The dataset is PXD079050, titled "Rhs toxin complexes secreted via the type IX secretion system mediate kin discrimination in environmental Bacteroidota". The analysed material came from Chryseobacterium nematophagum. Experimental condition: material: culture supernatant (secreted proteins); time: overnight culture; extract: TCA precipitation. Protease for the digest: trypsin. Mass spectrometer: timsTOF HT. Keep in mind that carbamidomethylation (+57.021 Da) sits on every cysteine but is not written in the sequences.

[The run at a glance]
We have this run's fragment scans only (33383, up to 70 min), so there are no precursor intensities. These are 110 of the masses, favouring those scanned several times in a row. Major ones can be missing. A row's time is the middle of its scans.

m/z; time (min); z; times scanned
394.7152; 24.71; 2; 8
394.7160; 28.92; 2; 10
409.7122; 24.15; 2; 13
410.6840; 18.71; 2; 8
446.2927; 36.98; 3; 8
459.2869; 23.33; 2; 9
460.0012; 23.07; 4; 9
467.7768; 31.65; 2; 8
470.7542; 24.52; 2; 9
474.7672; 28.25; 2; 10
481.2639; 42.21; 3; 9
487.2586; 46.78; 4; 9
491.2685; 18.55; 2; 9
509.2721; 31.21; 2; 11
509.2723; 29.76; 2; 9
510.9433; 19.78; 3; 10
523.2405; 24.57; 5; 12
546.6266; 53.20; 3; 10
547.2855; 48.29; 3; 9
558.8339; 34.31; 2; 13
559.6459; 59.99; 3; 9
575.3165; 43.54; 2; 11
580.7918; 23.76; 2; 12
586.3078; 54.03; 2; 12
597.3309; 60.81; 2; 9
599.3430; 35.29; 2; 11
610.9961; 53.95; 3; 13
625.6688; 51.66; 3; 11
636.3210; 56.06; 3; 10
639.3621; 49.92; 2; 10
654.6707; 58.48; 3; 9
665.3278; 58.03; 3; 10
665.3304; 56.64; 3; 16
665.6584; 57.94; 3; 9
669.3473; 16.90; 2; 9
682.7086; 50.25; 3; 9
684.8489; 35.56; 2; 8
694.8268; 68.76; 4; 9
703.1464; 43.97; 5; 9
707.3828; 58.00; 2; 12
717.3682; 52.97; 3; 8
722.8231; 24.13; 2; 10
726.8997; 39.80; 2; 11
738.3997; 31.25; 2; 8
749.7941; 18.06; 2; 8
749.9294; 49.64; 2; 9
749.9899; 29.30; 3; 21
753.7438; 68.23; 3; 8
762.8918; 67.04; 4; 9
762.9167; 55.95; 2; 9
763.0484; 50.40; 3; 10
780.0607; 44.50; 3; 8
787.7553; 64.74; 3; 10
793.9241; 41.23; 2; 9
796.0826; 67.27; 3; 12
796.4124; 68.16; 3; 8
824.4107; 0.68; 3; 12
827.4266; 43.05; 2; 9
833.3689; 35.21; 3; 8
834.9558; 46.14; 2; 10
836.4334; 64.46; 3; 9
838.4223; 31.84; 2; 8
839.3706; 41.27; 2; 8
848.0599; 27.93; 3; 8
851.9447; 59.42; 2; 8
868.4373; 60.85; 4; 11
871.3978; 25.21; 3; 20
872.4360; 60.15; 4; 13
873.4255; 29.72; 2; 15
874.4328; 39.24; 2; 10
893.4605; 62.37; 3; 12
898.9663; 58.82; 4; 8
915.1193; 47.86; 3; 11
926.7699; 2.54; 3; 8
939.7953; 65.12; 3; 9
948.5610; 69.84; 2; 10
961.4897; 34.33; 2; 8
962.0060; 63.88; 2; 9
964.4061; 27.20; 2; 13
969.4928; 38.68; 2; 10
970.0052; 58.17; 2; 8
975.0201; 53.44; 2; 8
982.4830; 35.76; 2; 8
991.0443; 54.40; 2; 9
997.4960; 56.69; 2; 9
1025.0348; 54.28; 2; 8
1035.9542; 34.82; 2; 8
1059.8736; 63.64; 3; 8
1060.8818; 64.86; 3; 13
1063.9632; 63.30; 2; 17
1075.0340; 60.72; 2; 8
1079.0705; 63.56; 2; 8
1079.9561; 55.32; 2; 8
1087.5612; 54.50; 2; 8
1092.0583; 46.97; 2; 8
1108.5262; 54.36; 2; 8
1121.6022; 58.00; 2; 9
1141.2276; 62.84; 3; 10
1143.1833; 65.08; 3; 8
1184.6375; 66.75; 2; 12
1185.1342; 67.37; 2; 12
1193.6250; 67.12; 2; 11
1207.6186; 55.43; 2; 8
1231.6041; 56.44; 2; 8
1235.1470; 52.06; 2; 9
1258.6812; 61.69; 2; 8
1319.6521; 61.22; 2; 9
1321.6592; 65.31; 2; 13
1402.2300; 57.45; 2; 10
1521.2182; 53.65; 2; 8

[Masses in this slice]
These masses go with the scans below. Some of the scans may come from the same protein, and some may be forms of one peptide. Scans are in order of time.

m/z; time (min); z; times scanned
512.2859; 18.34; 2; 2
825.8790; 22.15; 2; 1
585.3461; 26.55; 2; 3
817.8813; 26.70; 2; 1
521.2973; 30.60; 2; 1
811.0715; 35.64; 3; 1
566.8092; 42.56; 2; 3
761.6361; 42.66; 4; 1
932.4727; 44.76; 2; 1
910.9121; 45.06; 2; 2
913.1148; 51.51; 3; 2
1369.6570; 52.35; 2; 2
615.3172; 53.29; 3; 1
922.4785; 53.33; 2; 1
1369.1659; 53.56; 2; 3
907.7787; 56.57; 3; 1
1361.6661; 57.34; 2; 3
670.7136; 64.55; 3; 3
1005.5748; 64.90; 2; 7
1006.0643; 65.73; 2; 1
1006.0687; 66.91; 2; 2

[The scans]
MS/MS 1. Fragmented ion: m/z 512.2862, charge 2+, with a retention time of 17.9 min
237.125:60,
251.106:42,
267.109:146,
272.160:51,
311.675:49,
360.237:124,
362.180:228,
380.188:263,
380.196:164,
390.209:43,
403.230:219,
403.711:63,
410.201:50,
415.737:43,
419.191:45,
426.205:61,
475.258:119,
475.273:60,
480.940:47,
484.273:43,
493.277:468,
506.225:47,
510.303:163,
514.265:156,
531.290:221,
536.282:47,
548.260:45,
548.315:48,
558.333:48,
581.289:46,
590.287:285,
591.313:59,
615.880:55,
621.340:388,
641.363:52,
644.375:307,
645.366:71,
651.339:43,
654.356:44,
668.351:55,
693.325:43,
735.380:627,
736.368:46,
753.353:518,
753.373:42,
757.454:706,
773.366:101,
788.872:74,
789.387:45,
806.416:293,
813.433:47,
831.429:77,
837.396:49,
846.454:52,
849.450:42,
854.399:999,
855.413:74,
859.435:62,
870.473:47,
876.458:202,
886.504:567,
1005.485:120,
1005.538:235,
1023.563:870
Potential peptides: unidentified
Part of the spectrum fits: GITYDDKGR/2 at m/z 512.76, with 272.160 = b3, 360.237 = y3, 590.287 = y5, 753.353 = y6, 854.399 = y7

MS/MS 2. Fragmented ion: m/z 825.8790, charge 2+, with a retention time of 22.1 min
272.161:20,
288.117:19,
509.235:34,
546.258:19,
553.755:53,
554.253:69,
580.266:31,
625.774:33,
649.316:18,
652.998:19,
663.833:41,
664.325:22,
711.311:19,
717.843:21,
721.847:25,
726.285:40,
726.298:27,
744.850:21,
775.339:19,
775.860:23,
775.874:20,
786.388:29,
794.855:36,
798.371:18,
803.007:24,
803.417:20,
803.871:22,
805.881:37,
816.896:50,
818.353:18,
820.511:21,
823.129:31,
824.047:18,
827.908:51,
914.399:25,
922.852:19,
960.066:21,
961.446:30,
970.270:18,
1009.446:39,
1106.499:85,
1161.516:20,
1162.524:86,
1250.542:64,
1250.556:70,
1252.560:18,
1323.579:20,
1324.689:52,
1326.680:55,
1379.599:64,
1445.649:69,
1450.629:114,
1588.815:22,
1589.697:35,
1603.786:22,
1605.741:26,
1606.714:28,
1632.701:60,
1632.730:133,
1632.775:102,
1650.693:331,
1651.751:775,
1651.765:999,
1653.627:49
Potential peptides: {"TVAESGPPSVM(ox)CGSQK": "good, 90%"}
Protein: Uncharacterized protein (D1632_01870, A0A3M7LDF6)
Explained peaks: 272.161 = b3, 553.755 = y10 2+, 554.253 = y10 2+ iso1, 625.774 = y12 2+, 726.285 = y6, 1009.446 = y9, 1106.499 = y10, 1250.556 = y12, 1379.599 = y13, 1450.629 = y14

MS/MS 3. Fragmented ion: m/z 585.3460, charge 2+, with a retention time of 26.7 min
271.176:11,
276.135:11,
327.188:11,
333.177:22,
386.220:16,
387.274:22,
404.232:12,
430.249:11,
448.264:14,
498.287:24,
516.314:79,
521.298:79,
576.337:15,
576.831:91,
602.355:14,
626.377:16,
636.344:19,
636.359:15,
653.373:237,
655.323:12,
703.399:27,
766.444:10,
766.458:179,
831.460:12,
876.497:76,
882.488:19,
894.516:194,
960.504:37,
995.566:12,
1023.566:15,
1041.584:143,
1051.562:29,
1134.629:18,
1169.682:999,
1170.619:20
Potential peptides: {"KFQLHEVIR": "firm, 99%"}
Protein: starch synthase (D1631_15570, A0A3M7LAJ4)
Explained peaks: 271.176 = y2-NH3, 276.135 = int(FQ), 327.188 = y5 2+, 386.220 = b3-H2O, 387.274 = y3, 404.232 = b3, 498.287 = b8 2+, 516.314 = y4, 521.298 = y8 2+, 576.337 = parent-H2O 2+, 576.831 = parent-NH3 2+, 636.344 = y5-NH3, 636.359 = b5-H2O, 653.373 = y5, 766.458 = y6, 876.497 = y7-H2O, 882.488 = b7, 894.516 = y7, 995.566 = b8, 1023.566 = y8-H2O, 1041.584 = y8, 1169.682 = parent

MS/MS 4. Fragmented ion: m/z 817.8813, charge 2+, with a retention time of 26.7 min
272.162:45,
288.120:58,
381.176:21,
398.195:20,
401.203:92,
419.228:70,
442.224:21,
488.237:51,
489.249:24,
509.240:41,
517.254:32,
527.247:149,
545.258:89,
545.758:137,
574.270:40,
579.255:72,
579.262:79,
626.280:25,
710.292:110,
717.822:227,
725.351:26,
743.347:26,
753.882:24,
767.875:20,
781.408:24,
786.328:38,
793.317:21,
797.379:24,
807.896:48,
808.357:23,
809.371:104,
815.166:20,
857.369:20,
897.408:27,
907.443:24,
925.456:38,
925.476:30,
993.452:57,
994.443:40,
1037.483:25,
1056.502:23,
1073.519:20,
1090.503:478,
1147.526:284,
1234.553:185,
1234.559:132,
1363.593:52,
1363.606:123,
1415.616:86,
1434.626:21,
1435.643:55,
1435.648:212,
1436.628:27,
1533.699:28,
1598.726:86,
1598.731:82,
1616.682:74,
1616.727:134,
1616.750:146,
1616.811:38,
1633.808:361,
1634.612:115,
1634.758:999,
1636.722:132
Relative to scan 2, this peptide measures about 16.00 Da lighter. Shared peaks include scan 2's b3. Shifted by that mass, divided by the ion's charge: scan 2's y6 to 710.292, y9 to 993.452, y10 to 1090.503, y10 2+ to 545.758, y12 to 1234.553.
Potential peptides: {"TVAESGPPSVMCGSQK": "firm, 99%"}
Protein: Uncharacterized protein (D1632_01870, A0A3M7LDF6)
Explained peaks: 272.162 = b3, 288.120 = int(AES), 401.203 = b4, 419.228 = y4, 488.237 = b5, 527.247 = b6-H2O, 545.258 = b6, 545.758 = y10 2+, 574.270 = y11 2+, 579.255 = y5, 710.292 = y6, 717.822 = y14 2+, 809.371 = y7, 907.443 = b10-H2O, 925.456 = b10, 993.452 = y9, 1056.502 = b11, 1090.503 = y10, 1147.526 = y11, 1234.553 = y12, 1363.593 = y13, 1434.626 = y14, 1533.699 = y15, 1634.758 = parent

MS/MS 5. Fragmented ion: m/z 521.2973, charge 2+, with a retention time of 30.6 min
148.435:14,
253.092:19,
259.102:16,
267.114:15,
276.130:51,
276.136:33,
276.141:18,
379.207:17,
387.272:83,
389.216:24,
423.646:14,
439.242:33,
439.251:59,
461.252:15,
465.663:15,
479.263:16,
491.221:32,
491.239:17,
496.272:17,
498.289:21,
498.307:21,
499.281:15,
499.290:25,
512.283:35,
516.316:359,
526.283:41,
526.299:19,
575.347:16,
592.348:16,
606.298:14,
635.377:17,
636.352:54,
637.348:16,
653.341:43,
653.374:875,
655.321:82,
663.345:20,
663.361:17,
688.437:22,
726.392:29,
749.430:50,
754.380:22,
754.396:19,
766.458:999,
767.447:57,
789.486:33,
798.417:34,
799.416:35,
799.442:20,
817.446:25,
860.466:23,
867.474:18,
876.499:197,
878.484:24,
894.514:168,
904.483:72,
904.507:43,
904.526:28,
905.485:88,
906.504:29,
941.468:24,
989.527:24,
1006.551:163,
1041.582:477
Compared with scan 3, the neutral mass is about 128.10 Da lighter. Shared peaks include that scan's y3, y4, y5, y6 and y7. Moved by the same mass: that scan's b3 to 276.136 (b2 here), b7 to 754.396 (b6 here), b8 to 867.474 (b7 here).
Potential peptides: {"FQLHEVIR": "firm, 99%"}
Protein: starch synthase (D1631_15570, A0A3M7LAJ4)
Explained peaks: 276.136 = b2, 379.207 = int(QLH), 387.272 = y3, 389.216 = b3, 439.251 = y7-NH3 2+, 479.263 = int(LHEV), 498.307 = y4-H2O, 499.290 = y4-NH3, 516.316 = y4, 526.283 = b4, 636.352 = y5-NH3, 653.374 = y5, 655.321 = b5, 726.392 = a6, 749.430 = y6-NH3, 754.396 = b6, 766.458 = y6, 867.474 = b7, 876.499 = y7-H2O, 894.514 = y7, 1041.582 = parent

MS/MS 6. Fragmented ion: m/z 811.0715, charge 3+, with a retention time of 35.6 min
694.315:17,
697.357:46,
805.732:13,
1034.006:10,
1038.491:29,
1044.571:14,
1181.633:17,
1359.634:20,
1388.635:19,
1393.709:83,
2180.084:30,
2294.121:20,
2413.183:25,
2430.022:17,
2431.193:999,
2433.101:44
Potential peptides: {"HNLGADTTLDPDHPTSATDLALR": "good, 90%"}
Protein: Uncharacterized protein (D1632_01870, A0A3M7LDF6)
Explained peaks: 694.315 = b13 2+, 697.357 = y13 2+, 1034.006 = y20 2+, 1038.491 = b10, 1044.571 = y10, 1181.633 = y11, 1393.709 = y13, 2180.084 = y21, 2294.121 = y22, 2431.193 = parent

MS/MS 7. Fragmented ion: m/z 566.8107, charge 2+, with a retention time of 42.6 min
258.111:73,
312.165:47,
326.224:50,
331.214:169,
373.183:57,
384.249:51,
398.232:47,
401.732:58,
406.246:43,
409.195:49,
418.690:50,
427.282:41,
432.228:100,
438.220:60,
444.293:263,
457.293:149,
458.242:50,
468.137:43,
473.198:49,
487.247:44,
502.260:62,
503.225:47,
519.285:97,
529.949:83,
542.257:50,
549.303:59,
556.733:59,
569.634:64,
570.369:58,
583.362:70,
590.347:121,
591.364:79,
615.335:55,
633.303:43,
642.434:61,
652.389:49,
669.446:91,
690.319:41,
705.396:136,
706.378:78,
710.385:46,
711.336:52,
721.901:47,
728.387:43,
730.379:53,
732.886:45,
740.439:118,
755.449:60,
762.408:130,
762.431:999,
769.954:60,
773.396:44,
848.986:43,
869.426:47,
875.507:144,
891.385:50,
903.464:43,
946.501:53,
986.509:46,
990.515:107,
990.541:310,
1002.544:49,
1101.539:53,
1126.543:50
Potential peptides: {"AADIGNFLVGR": "firm, 99%"}
Protein: Pirin family protein (D1632_15305, A0A3M7L856)
Explained peaks: 258.111 = b3, 331.214 = y3, 432.228 = int(IGNF), 444.293 = y4, 542.257 = b6, 591.364 = y5, 705.396 = y6, 762.431 = y7, 875.507 = y8, 990.541 = y9

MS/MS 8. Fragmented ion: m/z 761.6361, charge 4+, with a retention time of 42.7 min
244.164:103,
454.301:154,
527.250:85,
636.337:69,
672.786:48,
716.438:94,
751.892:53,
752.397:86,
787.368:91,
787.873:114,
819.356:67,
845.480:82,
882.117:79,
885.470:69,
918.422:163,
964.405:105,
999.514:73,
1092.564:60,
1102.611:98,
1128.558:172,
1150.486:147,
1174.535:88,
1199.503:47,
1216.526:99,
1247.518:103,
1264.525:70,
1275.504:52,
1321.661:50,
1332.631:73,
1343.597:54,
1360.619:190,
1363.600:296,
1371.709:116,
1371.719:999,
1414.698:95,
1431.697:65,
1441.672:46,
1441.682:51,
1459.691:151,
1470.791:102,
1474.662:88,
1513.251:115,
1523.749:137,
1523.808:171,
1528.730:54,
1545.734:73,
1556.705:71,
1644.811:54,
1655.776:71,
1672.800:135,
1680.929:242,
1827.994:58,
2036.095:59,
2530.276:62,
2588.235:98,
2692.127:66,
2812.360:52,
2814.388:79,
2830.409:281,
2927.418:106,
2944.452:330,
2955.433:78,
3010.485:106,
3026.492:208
Potential peptides: {"VNWNDQNHHAFPLVPGDEKEYVPLPK": "firm, 99%"}
Protein: Pirin family protein (D1632_15305, A0A3M7L856)
Explained peaks: 244.164 = y2, 454.301 = y4, 527.250 = int(PGDEK), 716.438 = y6, 787.368 = b13 2+, 787.873 = b13 2+ iso1, 845.480 = y7, 882.117 = y23 3+, 1102.611 = y9, 1199.503 = b10-NH3, 1216.526 = b10, 1363.600 = b11, 1371.719 = y12, 1470.791 = y13, 1556.705 = b13-NH3, 1644.811 = a14, 1655.776 = b14-NH3, 1672.800 = b14, 1680.929 = y15, 1827.994 = y16, 2036.095 = y18, 2530.276 = y22, 2812.360 = y24-H2O, 2830.409 = y24, 2927.418 = y25-NH3, 2944.452 = y25
Likely also present: KATQDDLINFLDK/2 at m/z 760.90, with 636.337 = y5, 885.470 = b8, 999.514 = b9, 1092.564 = y9, 1321.661 = y11

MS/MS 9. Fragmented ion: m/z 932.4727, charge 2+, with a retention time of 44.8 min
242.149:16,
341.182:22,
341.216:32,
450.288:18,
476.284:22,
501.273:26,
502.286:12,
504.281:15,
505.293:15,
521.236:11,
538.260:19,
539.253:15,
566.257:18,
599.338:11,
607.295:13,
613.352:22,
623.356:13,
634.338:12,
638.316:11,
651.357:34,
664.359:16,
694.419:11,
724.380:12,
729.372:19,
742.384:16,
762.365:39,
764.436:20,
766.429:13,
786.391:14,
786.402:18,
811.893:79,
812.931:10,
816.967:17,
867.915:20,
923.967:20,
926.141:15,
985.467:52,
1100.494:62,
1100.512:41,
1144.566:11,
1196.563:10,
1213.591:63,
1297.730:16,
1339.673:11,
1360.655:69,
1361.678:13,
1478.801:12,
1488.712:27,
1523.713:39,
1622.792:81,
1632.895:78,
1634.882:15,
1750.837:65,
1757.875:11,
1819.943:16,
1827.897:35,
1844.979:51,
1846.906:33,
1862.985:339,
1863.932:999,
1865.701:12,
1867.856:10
Potential peptides: {"LQVYFIDNEEYFKR": "firm, 99%"}
Protein: starch synthase (D1631_15570, A0A3M7LAJ4)
Explained peaks: 242.149 = b2, 341.216 = b3, 450.288 = y3, 476.284 = a4, 504.281 = b4, 539.253 = int(YFID), 607.295 = y9 2+, 613.352 = y4, 623.356 = a5, 651.357 = b5, 724.380 = y5-H2O, 742.384 = y5, 762.365 = y11 2+, 764.436 = b6, 811.893 = y12 2+, 923.967 = parent-NH3 2+, 985.467 = y7, 1100.494 = y8, 1196.563 = y9-NH3, 1213.591 = y9, 1360.655 = y10, 1523.713 = y11, 1622.792 = y12, 1750.837 = y13, 1863.932 = parent

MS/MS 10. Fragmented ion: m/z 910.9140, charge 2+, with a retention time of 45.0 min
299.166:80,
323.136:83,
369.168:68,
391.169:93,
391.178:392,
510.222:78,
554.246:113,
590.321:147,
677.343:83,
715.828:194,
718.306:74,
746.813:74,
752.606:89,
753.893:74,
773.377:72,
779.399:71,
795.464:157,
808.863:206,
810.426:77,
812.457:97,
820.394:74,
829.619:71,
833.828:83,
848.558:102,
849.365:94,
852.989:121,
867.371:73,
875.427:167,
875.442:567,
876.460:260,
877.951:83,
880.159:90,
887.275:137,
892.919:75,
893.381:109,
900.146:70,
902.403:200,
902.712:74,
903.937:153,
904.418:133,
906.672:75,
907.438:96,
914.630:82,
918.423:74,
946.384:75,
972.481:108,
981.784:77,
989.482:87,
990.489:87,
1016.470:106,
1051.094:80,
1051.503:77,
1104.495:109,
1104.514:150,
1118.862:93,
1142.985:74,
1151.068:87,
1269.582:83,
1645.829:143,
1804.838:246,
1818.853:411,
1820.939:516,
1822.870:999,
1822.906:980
Potential peptides: {"GFWYYDNPTSTIDGGK": "firm, 99%"}
Protein: Uncharacterized protein (D1632_01870, A0A3M7LDF6)
Explained peaks: 391.178 = b3, 554.246 = b4, 590.321 = y6, 677.343 = y7, 715.828 = y13 2+, 808.863 = y14 2+, 875.442 = y9, 902.403 = parent-NH3 2+, 946.384 = b7, 972.481 = y10-NH3, 989.482 = y10, 990.489 = y10 iso1, 1104.514 = y11

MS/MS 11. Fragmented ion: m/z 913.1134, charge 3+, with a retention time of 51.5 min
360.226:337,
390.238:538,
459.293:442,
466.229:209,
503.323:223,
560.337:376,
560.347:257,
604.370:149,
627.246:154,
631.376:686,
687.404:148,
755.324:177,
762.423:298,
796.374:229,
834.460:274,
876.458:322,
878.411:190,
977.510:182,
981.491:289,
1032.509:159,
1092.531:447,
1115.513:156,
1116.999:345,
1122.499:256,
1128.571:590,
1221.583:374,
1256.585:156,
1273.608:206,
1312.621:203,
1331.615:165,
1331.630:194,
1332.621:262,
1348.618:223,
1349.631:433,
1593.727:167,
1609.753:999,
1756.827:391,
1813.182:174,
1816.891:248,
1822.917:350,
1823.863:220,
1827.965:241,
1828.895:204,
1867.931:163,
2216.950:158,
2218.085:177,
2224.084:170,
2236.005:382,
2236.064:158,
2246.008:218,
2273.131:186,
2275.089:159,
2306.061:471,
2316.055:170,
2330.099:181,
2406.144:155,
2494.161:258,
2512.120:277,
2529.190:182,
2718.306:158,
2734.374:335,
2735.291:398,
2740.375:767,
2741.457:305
Potential peptides: {"ILYITTEM(ox)FPYQEDTNMATVVNK": "firm, 99%"}
Protein: starch synthase (D1631_15570, A0A3M7LAJ4)
Explained peaks: 360.226 = y3, 390.238 = b3, 459.293 = y4, 503.323 = b4, 560.337 = y5, 604.370 = b5, 631.376 = y6, 687.404 = b6-H2O, 762.423 = y7, 796.374 = y14-H2O 2+, 834.460 = b7, 876.458 = y8, 977.510 = y9, 981.491 = b8, 1092.531 = y10, 1128.571 = b9, 1221.583 = y11, 1312.621 = y22 2+, 1331.630 = y12-H2O, 1332.621 = y12-NH3, 1349.631 = y12, 1609.753 = y14, 1756.827 = y15, 2216.950 = y19-H2O, 2330.099 = y20-H2O, 2494.161 = y21-NH3

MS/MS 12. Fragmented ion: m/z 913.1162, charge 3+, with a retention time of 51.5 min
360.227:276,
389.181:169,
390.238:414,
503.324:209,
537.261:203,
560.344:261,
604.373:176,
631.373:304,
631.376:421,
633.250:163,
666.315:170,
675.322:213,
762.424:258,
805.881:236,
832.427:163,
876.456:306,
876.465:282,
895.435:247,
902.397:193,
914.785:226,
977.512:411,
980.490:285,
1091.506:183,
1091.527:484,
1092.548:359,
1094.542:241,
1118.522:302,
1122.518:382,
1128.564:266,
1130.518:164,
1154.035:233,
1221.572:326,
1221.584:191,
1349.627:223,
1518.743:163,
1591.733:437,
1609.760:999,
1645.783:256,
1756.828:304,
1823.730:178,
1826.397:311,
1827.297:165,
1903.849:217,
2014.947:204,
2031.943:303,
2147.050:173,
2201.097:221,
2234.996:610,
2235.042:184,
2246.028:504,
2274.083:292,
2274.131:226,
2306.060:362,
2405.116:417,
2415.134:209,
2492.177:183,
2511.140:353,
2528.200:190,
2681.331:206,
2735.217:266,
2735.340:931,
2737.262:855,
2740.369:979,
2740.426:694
Same precursor as scan 11 and at about the same time. Recurring here: that scan's y7, y8, y9, y10, y11, y12, y14 and y15.
Potential peptides: {"ILYITTEM(ox)FPYQEDTNMATVVNK": "firm, 99%"}
Protein: starch synthase (D1631_15570, A0A3M7LAJ4)
Explained peaks: 360.227 = y3, 389.181 = int(PYQ), 390.238 = b3, 503.324 = b4, 560.344 = y5, 604.373 = b5, 631.376 = y6, 633.250 = int(PYQED), 666.315 = y12-H2O 2+, 675.322 = y12 2+, 762.424 = y7, 876.465 = y8, 977.512 = y9, 1092.548 = y10, 1128.564 = b9, 1221.572 = y11, 1349.627 = y12, 1591.733 = y14-H2O, 1609.760 = y14, 1645.783 = b13, 1756.828 = y15, 1903.849 = y16, 2234.996 = y19, 2511.140 = y21

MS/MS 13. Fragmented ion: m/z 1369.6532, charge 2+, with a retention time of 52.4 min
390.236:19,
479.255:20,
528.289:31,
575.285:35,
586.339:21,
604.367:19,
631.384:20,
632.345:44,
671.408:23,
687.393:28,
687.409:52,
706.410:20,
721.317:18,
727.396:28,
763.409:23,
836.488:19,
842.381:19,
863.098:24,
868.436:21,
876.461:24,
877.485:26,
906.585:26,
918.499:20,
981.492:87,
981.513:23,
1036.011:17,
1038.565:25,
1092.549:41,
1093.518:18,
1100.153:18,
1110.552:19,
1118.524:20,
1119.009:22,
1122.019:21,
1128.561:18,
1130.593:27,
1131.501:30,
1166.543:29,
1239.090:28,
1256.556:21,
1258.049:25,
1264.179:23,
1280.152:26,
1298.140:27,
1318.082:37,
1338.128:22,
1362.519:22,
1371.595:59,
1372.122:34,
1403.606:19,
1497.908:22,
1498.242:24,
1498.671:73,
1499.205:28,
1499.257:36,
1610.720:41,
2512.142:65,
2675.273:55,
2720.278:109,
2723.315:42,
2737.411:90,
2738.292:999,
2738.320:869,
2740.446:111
Relative to scan 12, this peptide measures about 0.97 Da heavier. Shared peaks include that scan's b3, b5, b9, y6, y8 and y10. Shifted by that mass: scan 12's y14 to 1610.720, y21 to 2512.142.
Potential peptides: {"ILYITTEM(ox)FPYQ(deam)EDTNMATVVNK": "fair, 65%", "ILYITTEM(ox)FPYQEDTNMATVVN(deam)K": "speculative, 10%", "ILYITTEM(ox)FPYQEDTN(deam)MATVVNK": "speculative, 5%", "something unlisted": "speculative, 20%"}
Protein: starch synthase (D1631_15570, A0A3M7LAJ4), if the peptide is right
Explained peaks, assuming the first: 390.236 = b3, 604.367 = b5, 631.384 = y6, 687.409 = b6-H2O, 876.461 = y8, 981.492 = b8, 1092.549 = y10, 1110.552 = b9-H2O, 1128.561 = b9, 1166.543 = y20-NH3 2+, 1256.556 = y21 2+, 1610.720 = y14, 2512.142 = y21, 2738.292 = parent

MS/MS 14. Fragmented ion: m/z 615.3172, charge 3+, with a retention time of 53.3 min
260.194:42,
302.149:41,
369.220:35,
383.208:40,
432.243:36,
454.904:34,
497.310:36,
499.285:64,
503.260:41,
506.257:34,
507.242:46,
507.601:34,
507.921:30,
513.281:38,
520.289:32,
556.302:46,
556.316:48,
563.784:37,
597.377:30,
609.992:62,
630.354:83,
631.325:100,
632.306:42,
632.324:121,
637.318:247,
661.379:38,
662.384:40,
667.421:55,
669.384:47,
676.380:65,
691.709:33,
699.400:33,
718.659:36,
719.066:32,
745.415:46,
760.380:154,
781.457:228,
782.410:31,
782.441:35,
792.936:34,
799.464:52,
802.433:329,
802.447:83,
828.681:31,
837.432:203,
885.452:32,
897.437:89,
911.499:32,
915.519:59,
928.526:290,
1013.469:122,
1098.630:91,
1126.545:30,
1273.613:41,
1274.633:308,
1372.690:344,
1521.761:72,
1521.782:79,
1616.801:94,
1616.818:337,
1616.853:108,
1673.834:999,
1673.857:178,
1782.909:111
Potential peptides: {"AVGPFVFIDHMGPSELK": "firm, 99%"}
Protein: Pirin family protein (D1632_15305, A0A3M7L856)
Explained peaks: 260.194 = y2, 302.149 = int(GPF), 507.242 = y9 2+, 556.302 = y5-NH3, 563.784 = y10 2+, 630.354 = y6, 637.318 = y11 2+, 760.380 = y13 2+, 837.432 = y15 2+, 1013.469 = y9, 1126.545 = y10, 1273.613 = y11, 1372.690 = y12, 1616.818 = y14, 1673.834 = y15

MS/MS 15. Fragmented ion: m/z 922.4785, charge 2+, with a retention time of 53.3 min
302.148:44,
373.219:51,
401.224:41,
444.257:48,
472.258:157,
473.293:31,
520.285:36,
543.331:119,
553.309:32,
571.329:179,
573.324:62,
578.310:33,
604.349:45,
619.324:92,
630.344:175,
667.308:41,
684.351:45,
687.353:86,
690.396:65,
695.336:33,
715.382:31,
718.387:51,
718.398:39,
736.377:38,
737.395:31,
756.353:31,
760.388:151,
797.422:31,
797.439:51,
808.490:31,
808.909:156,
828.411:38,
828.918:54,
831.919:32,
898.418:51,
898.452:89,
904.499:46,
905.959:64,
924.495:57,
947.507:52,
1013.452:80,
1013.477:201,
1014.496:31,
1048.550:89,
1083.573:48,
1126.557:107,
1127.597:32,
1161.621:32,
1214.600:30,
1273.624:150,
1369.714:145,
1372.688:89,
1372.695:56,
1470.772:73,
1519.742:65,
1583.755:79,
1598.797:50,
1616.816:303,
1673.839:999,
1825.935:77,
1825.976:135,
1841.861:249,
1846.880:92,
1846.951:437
Same neutral mass as scan 14, in a different charge state and at about the same time. The peaks in common include that scan's y6, y9, y10, y11, y12, y13 2+, y14 and y15.
Potential peptides: {"AVGPFVFIDHMGPSELK": "firm, 99%"}
Protein: Pirin family protein (D1632_15305, A0A3M7L856)
Explained peaks: 302.148 = int(GPF), 472.258 = b5, 543.331 = a6, 553.309 = b6-H2O, 571.329 = b6, 573.324 = y5, 604.349 = int(PFVFI), 630.344 = y6, 690.396 = a7, 718.387 = b7, 760.388 = y13 2+, 808.909 = y14 2+, 828.411 = y15-H2O 2+, 828.918 = y15-NH3 2+, 898.452 = y8, 1013.477 = y9, 1083.573 = b10, 1126.557 = y10, 1214.600 = b11, 1273.624 = y11, 1372.695 = y12, 1519.742 = y13, 1598.797 = y14-H2O, 1616.816 = y14, 1673.839 = y15

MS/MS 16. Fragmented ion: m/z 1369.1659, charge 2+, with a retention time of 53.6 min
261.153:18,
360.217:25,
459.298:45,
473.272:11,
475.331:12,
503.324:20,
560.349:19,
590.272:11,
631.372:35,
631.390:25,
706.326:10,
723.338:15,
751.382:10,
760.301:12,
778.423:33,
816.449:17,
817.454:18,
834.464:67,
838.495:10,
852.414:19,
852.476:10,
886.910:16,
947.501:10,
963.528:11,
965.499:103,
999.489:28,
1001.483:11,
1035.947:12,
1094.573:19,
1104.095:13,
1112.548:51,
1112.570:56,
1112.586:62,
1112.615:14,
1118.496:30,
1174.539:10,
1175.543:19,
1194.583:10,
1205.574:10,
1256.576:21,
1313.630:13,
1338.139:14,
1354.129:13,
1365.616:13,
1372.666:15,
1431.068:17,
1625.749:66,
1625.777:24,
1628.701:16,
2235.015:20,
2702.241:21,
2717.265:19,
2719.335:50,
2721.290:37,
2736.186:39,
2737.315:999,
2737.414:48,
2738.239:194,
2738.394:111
Same neutral mass as scan 11, at another charge, but 2 min later. A modification may sit on another residue here, which would move the fragments between the two sites. The peaks in common include scan 11's b4, b7, y3, y4, y5 and y6.
Potential peptides: {"ILYITTEMFPYQEDTNM(ox)ATVVNK": "firm, 99%"}
Protein: starch synthase (D1631_15570, A0A3M7LAJ4)
Explained peaks: 261.153 = y2, 360.217 = y3, 459.298 = y4, 475.331 = a4, 503.324 = b4, 560.349 = y5, 631.372 = y6, 778.423 = y7, 816.449 = b7-H2O, 834.464 = b7, 886.910 = y15 2+, 947.501 = b8-H2O, 965.499 = b8, 1094.573 = b9-H2O, 1112.570 = b9, 1174.539 = y20 2+, 1365.616 = y12, 1372.666 = b11, 1625.749 = y14, 2235.015 = y19, 2737.315 = parent

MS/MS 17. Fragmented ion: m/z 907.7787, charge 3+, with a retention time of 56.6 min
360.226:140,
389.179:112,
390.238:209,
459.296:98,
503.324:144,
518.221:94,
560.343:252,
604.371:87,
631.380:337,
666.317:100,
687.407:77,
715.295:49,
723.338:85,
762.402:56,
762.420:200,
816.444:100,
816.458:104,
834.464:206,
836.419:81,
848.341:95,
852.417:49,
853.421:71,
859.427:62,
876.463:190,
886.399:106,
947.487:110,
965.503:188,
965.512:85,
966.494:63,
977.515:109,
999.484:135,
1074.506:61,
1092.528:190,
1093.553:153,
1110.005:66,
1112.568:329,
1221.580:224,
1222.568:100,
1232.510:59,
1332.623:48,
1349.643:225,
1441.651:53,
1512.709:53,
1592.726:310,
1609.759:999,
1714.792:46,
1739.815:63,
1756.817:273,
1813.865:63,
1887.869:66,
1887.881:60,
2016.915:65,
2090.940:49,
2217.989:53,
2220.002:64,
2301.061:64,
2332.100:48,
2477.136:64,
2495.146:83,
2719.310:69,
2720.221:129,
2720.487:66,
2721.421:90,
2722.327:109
Against scan 16, the neutral mass is about 16.00 Da lighter. The peaks in common include that scan's b4, b7, b8, b9, y3, y4, y5 and y6. Shifted by that mass: scan 16's y7 to 762.420, y14 to 1609.759.
Potential peptides: {"ILYITTEMFPYQEDTNMATVVNK": "firm, 99%"}
Protein: starch synthase (D1631_15570, A0A3M7LAJ4)
Explained peaks: 360.226 = y3, 390.238 = b3, 459.296 = y4, 503.324 = b4, 560.343 = y5, 604.371 = b5, 631.380 = y6, 666.317 = y12-H2O 2+, 687.407 = b6-H2O, 762.420 = y7, 816.444 = b7-H2O, 834.464 = b7, 859.427 = y8-NH3, 876.463 = y8, 947.487 = b8-H2O, 965.503 = b8, 977.515 = y9, 1092.528 = y10, 1110.005 = y19 2+, 1112.568 = b9, 1221.580 = y11, 1332.623 = y12-NH3, 1349.643 = y12, 1512.709 = y13, 1592.726 = y14-NH3, 1609.759 = y14, 1739.815 = y15-NH3, 1756.817 = y15, 1887.869 = y16, 2016.915 = y17, 2090.940 = b17, 2332.100 = y20, 2477.136 = y21-H2O, 2495.146 = y21

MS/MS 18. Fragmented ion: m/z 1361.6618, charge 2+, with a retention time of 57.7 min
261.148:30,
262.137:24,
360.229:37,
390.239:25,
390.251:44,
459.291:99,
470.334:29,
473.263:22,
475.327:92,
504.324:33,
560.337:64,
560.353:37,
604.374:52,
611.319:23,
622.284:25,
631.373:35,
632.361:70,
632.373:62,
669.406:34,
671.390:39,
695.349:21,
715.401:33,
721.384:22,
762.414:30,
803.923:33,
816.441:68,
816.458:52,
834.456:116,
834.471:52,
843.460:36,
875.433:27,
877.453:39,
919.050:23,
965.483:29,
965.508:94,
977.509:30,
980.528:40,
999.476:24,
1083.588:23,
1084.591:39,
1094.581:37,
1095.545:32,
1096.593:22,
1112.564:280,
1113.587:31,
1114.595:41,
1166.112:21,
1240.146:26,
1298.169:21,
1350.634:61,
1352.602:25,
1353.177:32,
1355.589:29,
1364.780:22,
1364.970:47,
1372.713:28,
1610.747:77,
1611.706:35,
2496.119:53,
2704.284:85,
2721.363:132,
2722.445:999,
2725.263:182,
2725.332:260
Compared with scan 17, this peptide measures about 0.99 Da heavier. Shared peaks include scan 17's b8, b9, y3, y4, y5, y6, y7 and y9. Shifted by that mass: scan 17's y12 to 1350.634, y14 to 1610.747, y21 to 2496.119.
Potential peptides: {"ILYITTEMFPYQ(deam)EDTNMATVVNK": "fair, 80%", "ILYITTEMFPYQEDTN(deam)MATVVNK": "speculative, 15%"}
Protein: starch synthase (D1631_15570, A0A3M7LAJ4)
Explained peaks, assuming the first: 360.229 = y3, 390.239 = b3, 459.291 = y4, 560.337 = y5, 604.374 = b5, 631.373 = y6, 762.414 = y7, 816.458 = b7-H2O, 834.456 = b7, 965.508 = b8, 977.509 = y9, 1094.581 = b9-H2O, 1112.564 = b9, 1350.634 = y12, 1372.713 = b11, 1610.747 = y14, 2496.119 = y21

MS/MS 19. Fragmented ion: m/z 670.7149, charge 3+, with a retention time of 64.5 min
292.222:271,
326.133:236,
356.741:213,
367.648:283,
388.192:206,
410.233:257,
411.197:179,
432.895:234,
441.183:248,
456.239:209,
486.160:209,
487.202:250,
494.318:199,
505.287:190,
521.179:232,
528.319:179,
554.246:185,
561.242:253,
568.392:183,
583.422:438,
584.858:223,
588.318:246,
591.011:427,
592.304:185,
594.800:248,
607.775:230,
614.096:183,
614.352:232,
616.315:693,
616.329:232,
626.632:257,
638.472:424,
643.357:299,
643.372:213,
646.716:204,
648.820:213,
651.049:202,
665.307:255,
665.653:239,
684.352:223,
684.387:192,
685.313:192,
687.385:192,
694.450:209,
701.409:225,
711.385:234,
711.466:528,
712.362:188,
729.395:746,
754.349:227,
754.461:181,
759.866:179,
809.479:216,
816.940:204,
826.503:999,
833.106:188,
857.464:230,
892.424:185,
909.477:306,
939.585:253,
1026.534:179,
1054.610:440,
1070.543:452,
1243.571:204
Potential peptides: {"LSGMNIIINDLDQPLIIK": "good, 90%"}
Protein: starch synthase (D1631_15570, A0A3M7LAJ4)
Explained peaks: 583.422 = y5, 588.318 = a6, 616.315 = b6, 694.450 = y6-NH3, 711.385 = b7-H2O, 711.466 = y6, 712.362 = b7-NH3, 729.395 = b7, 754.461 = y13 2+, 809.479 = y7-NH3, 826.503 = y7, 939.585 = y8, 1054.610 = y9

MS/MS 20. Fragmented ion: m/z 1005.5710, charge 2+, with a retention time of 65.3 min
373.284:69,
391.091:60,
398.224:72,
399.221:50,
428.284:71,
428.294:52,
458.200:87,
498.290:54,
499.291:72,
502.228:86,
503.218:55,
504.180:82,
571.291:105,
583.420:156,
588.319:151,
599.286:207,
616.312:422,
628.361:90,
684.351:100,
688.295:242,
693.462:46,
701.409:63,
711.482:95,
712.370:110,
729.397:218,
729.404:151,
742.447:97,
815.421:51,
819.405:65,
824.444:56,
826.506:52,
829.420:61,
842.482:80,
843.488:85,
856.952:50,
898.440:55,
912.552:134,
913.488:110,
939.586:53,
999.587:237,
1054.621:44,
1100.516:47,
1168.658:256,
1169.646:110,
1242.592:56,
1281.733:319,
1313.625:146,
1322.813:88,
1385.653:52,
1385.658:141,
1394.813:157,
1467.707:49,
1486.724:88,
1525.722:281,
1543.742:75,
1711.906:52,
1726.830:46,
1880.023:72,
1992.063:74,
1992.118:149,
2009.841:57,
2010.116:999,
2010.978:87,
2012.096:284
The same neutral mass as scan 19, in a different charge state. Recurring here: that scan's b6, b7, y5, y6, y7, y8 and y9.
Potential peptides: {"LSGMNIIINDLDQPLIIK": "firm, 99%"}
Protein: starch synthase (D1631_15570, A0A3M7LAJ4)
Explained peaks: 373.284 = y3, 583.420 = y5, 588.319 = a6, 599.286 = b6-NH3, 616.312 = b6, 711.482 = y6, 712.370 = b7-NH3, 729.397 = b7, 826.506 = y7, 842.482 = b8, 843.488 = b8 iso1, 939.586 = y8, 1054.621 = y9, 1168.658 = y10, 1281.733 = y11, 1394.813 = y12, 1880.023 = y17-NH3

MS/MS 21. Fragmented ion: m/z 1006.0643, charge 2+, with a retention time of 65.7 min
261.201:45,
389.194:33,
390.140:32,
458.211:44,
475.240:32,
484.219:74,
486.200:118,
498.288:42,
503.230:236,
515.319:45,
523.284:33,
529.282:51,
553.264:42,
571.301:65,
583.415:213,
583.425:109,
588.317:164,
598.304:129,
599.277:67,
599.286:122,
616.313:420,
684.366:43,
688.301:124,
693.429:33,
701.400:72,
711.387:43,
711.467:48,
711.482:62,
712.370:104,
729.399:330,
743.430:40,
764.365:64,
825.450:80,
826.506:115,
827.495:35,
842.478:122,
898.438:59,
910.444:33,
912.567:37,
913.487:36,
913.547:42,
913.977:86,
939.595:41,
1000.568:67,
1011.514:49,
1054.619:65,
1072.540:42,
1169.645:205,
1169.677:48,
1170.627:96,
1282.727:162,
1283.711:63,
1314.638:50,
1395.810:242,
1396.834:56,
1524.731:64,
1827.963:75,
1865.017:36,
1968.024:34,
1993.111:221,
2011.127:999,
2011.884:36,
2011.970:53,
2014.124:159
Relative to scan 20, this peptide measures about 0.99 Da heavier. The peaks in common include scan 20's b6, b7, b8, y5, y6, y7, y8 and y9. Shifted by that mass: that scan's y10 to 1169.645, y11 to 1282.727, y12 to 1395.810.
Potential peptides: {"LSGMNIIIN(deam)DLDQPLIIK": "firm, 99%"}
Protein: starch synthase (D1631_15570, A0A3M7LAJ4)
Explained peaks: 486.200 = b5-NH3, 503.230 = b5, 583.415 = y5, 588.317 = a6, 598.304 = b6-H2O, 599.286 = b6-NH3, 616.313 = b6, 701.400 = a7, 711.387 = b7-H2O, 711.482 = y6, 712.370 = b7-NH3, 729.399 = b7, 825.450 = b8-NH3, 826.506 = y7, 842.478 = b8, 939.595 = y8, 1054.619 = y9, 1072.540 = b10, 1169.645 = y10, 1282.727 = y11, 1395.810 = y12, 1865.017 = b17, 2011.127 = parent

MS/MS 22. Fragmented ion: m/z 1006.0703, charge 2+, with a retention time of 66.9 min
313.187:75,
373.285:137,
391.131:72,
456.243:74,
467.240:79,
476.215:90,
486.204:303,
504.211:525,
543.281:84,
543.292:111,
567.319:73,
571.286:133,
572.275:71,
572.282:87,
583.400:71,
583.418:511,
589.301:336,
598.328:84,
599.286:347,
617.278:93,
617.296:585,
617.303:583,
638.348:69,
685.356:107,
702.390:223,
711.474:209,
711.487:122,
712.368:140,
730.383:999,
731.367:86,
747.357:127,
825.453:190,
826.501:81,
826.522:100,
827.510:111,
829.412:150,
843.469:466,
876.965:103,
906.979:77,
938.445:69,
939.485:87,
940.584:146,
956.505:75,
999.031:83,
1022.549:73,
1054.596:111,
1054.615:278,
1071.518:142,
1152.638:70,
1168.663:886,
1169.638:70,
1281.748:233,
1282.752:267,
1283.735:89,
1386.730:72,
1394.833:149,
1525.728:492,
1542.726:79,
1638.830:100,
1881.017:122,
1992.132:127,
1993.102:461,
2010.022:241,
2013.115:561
Same precursor as scan 21. A modification may sit on another residue here, which would move the fragments between the two sites. Recurring here: that scan's y5, y6, y7 and y9.
Potential peptides: {"LSGMN(deam)IIINDLDQPLIIK": "good, 95%"}
Protein: starch synthase (D1631_15570, A0A3M7LAJ4)
Explained peaks: 373.285 = y3, 391.131 = int(SGMN(deam)), 456.243 = int(IIND), 476.215 = a5, 486.204 = b5-H2O, 504.211 = b5, 583.418 = y5, 589.301 = a6, 599.286 = b6-H2O, 617.296 = b6, 702.390 = a7, 711.474 = y6, 712.368 = b7-H2O, 730.383 = b7, 825.453 = b8-H2O, 826.501 = y7, 843.469 = b8, 939.485 = b9-H2O, 1054.615 = y9, 1168.663 = y10, 1281.748 = y11, 1282.752 = y11 iso1, 1394.833 = y12, 1525.728 = b14, 1638.830 = b15, 1881.017 = y17-NH3

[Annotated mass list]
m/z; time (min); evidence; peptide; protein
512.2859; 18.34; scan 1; no label; -
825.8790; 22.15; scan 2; TVAESGPPSVM(ox)CGSQK; Uncharacterized protein (A0A3M7LDF6)
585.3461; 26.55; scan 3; KFQLHEVIR; starch synthase (A0A3M7LAJ4)
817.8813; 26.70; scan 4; TVAESGPPSVMCGSQK; Uncharacterized protein (A0A3M7LDF6)
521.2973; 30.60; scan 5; FQLHEVIR; starch synthase (A0A3M7LAJ4)
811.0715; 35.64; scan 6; HNLGADTTLDPDHPTSATDLALR; Uncharacterized protein (A0A3M7LDF6)
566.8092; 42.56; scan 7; AADIGNFLVGR; Pirin family protein (A0A3M7L856)
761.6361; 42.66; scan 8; VNWNDQNHHAFPLVPGDEKEYVPLPK; Pirin family protein (A0A3M7L856)
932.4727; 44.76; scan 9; LQVYFIDNEEYFKR; starch synthase (A0A3M7LAJ4)
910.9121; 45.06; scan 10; GFWYYDNPTSTIDGGK; Uncharacterized protein (A0A3M7LDF6)
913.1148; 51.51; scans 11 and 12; ILYITTEM(ox)FPYQEDTNMATVVNK; starch synthase (A0A3M7LAJ4)
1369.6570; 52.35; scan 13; ILYITTEM(ox)FPYQ(deam)EDTNMATVVNK (uncertain); starch synthase (A0A3M7LAJ4), if the peptide is right
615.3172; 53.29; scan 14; AVGPFVFIDHMGPSELK; Pirin family protein (A0A3M7L856)
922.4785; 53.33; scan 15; AVGPFVFIDHMGPSELK; Pirin family protein (A0A3M7L856)
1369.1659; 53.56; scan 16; ILYITTEMFPYQEDTNM(ox)ATVVNK; starch synthase (A0A3M7LAJ4)
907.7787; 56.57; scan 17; ILYITTEMFPYQEDTNMATVVNK; starch synthase (A0A3M7LAJ4)
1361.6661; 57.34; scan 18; ILYITTEMFPYQ(deam)EDTNMATVVNK (site uncertain); starch synthase (A0A3M7LAJ4)
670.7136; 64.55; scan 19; LSGMNIIINDLDQPLIIK; starch synthase (A0A3M7LAJ4)
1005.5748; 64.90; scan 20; LSGMNIIINDLDQPLIIK; starch synthase (A0A3M7LAJ4)
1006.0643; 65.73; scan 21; LSGMNIIIN(deam)DLDQPLIIK; starch synthase (A0A3M7LAJ4)
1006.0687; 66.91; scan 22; LSGMN(deam)IIINDLDQPLIIK; starch synthase (A0A3M7LAJ4)

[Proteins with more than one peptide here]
- Scans 2, 4, 6 and 10: 3 peptides of Uncharacterized protein (D1632_01870, A0A3M7LDF6). These scans cover residues 101-116, 341-356 and 360-382 of its 527 residues.
- Scans 3, 5, 9, 11, 12, 16, 17, 18, 19, 20, 21 and 22: 5 peptides of starch synthase (D1631_15570, A0A3M7LAJ4). These scans cover residues 6-28, 54-80 and 89-102 of its 256 residues. Scan 13 may belong here too.
- Scans 7, 8, 14 and 15: 3 peptides of Pirin family protein (D1632_15305, A0A3M7L856). These scans cover residues 12-22, 31-47 and 268-293 of its 300 residues.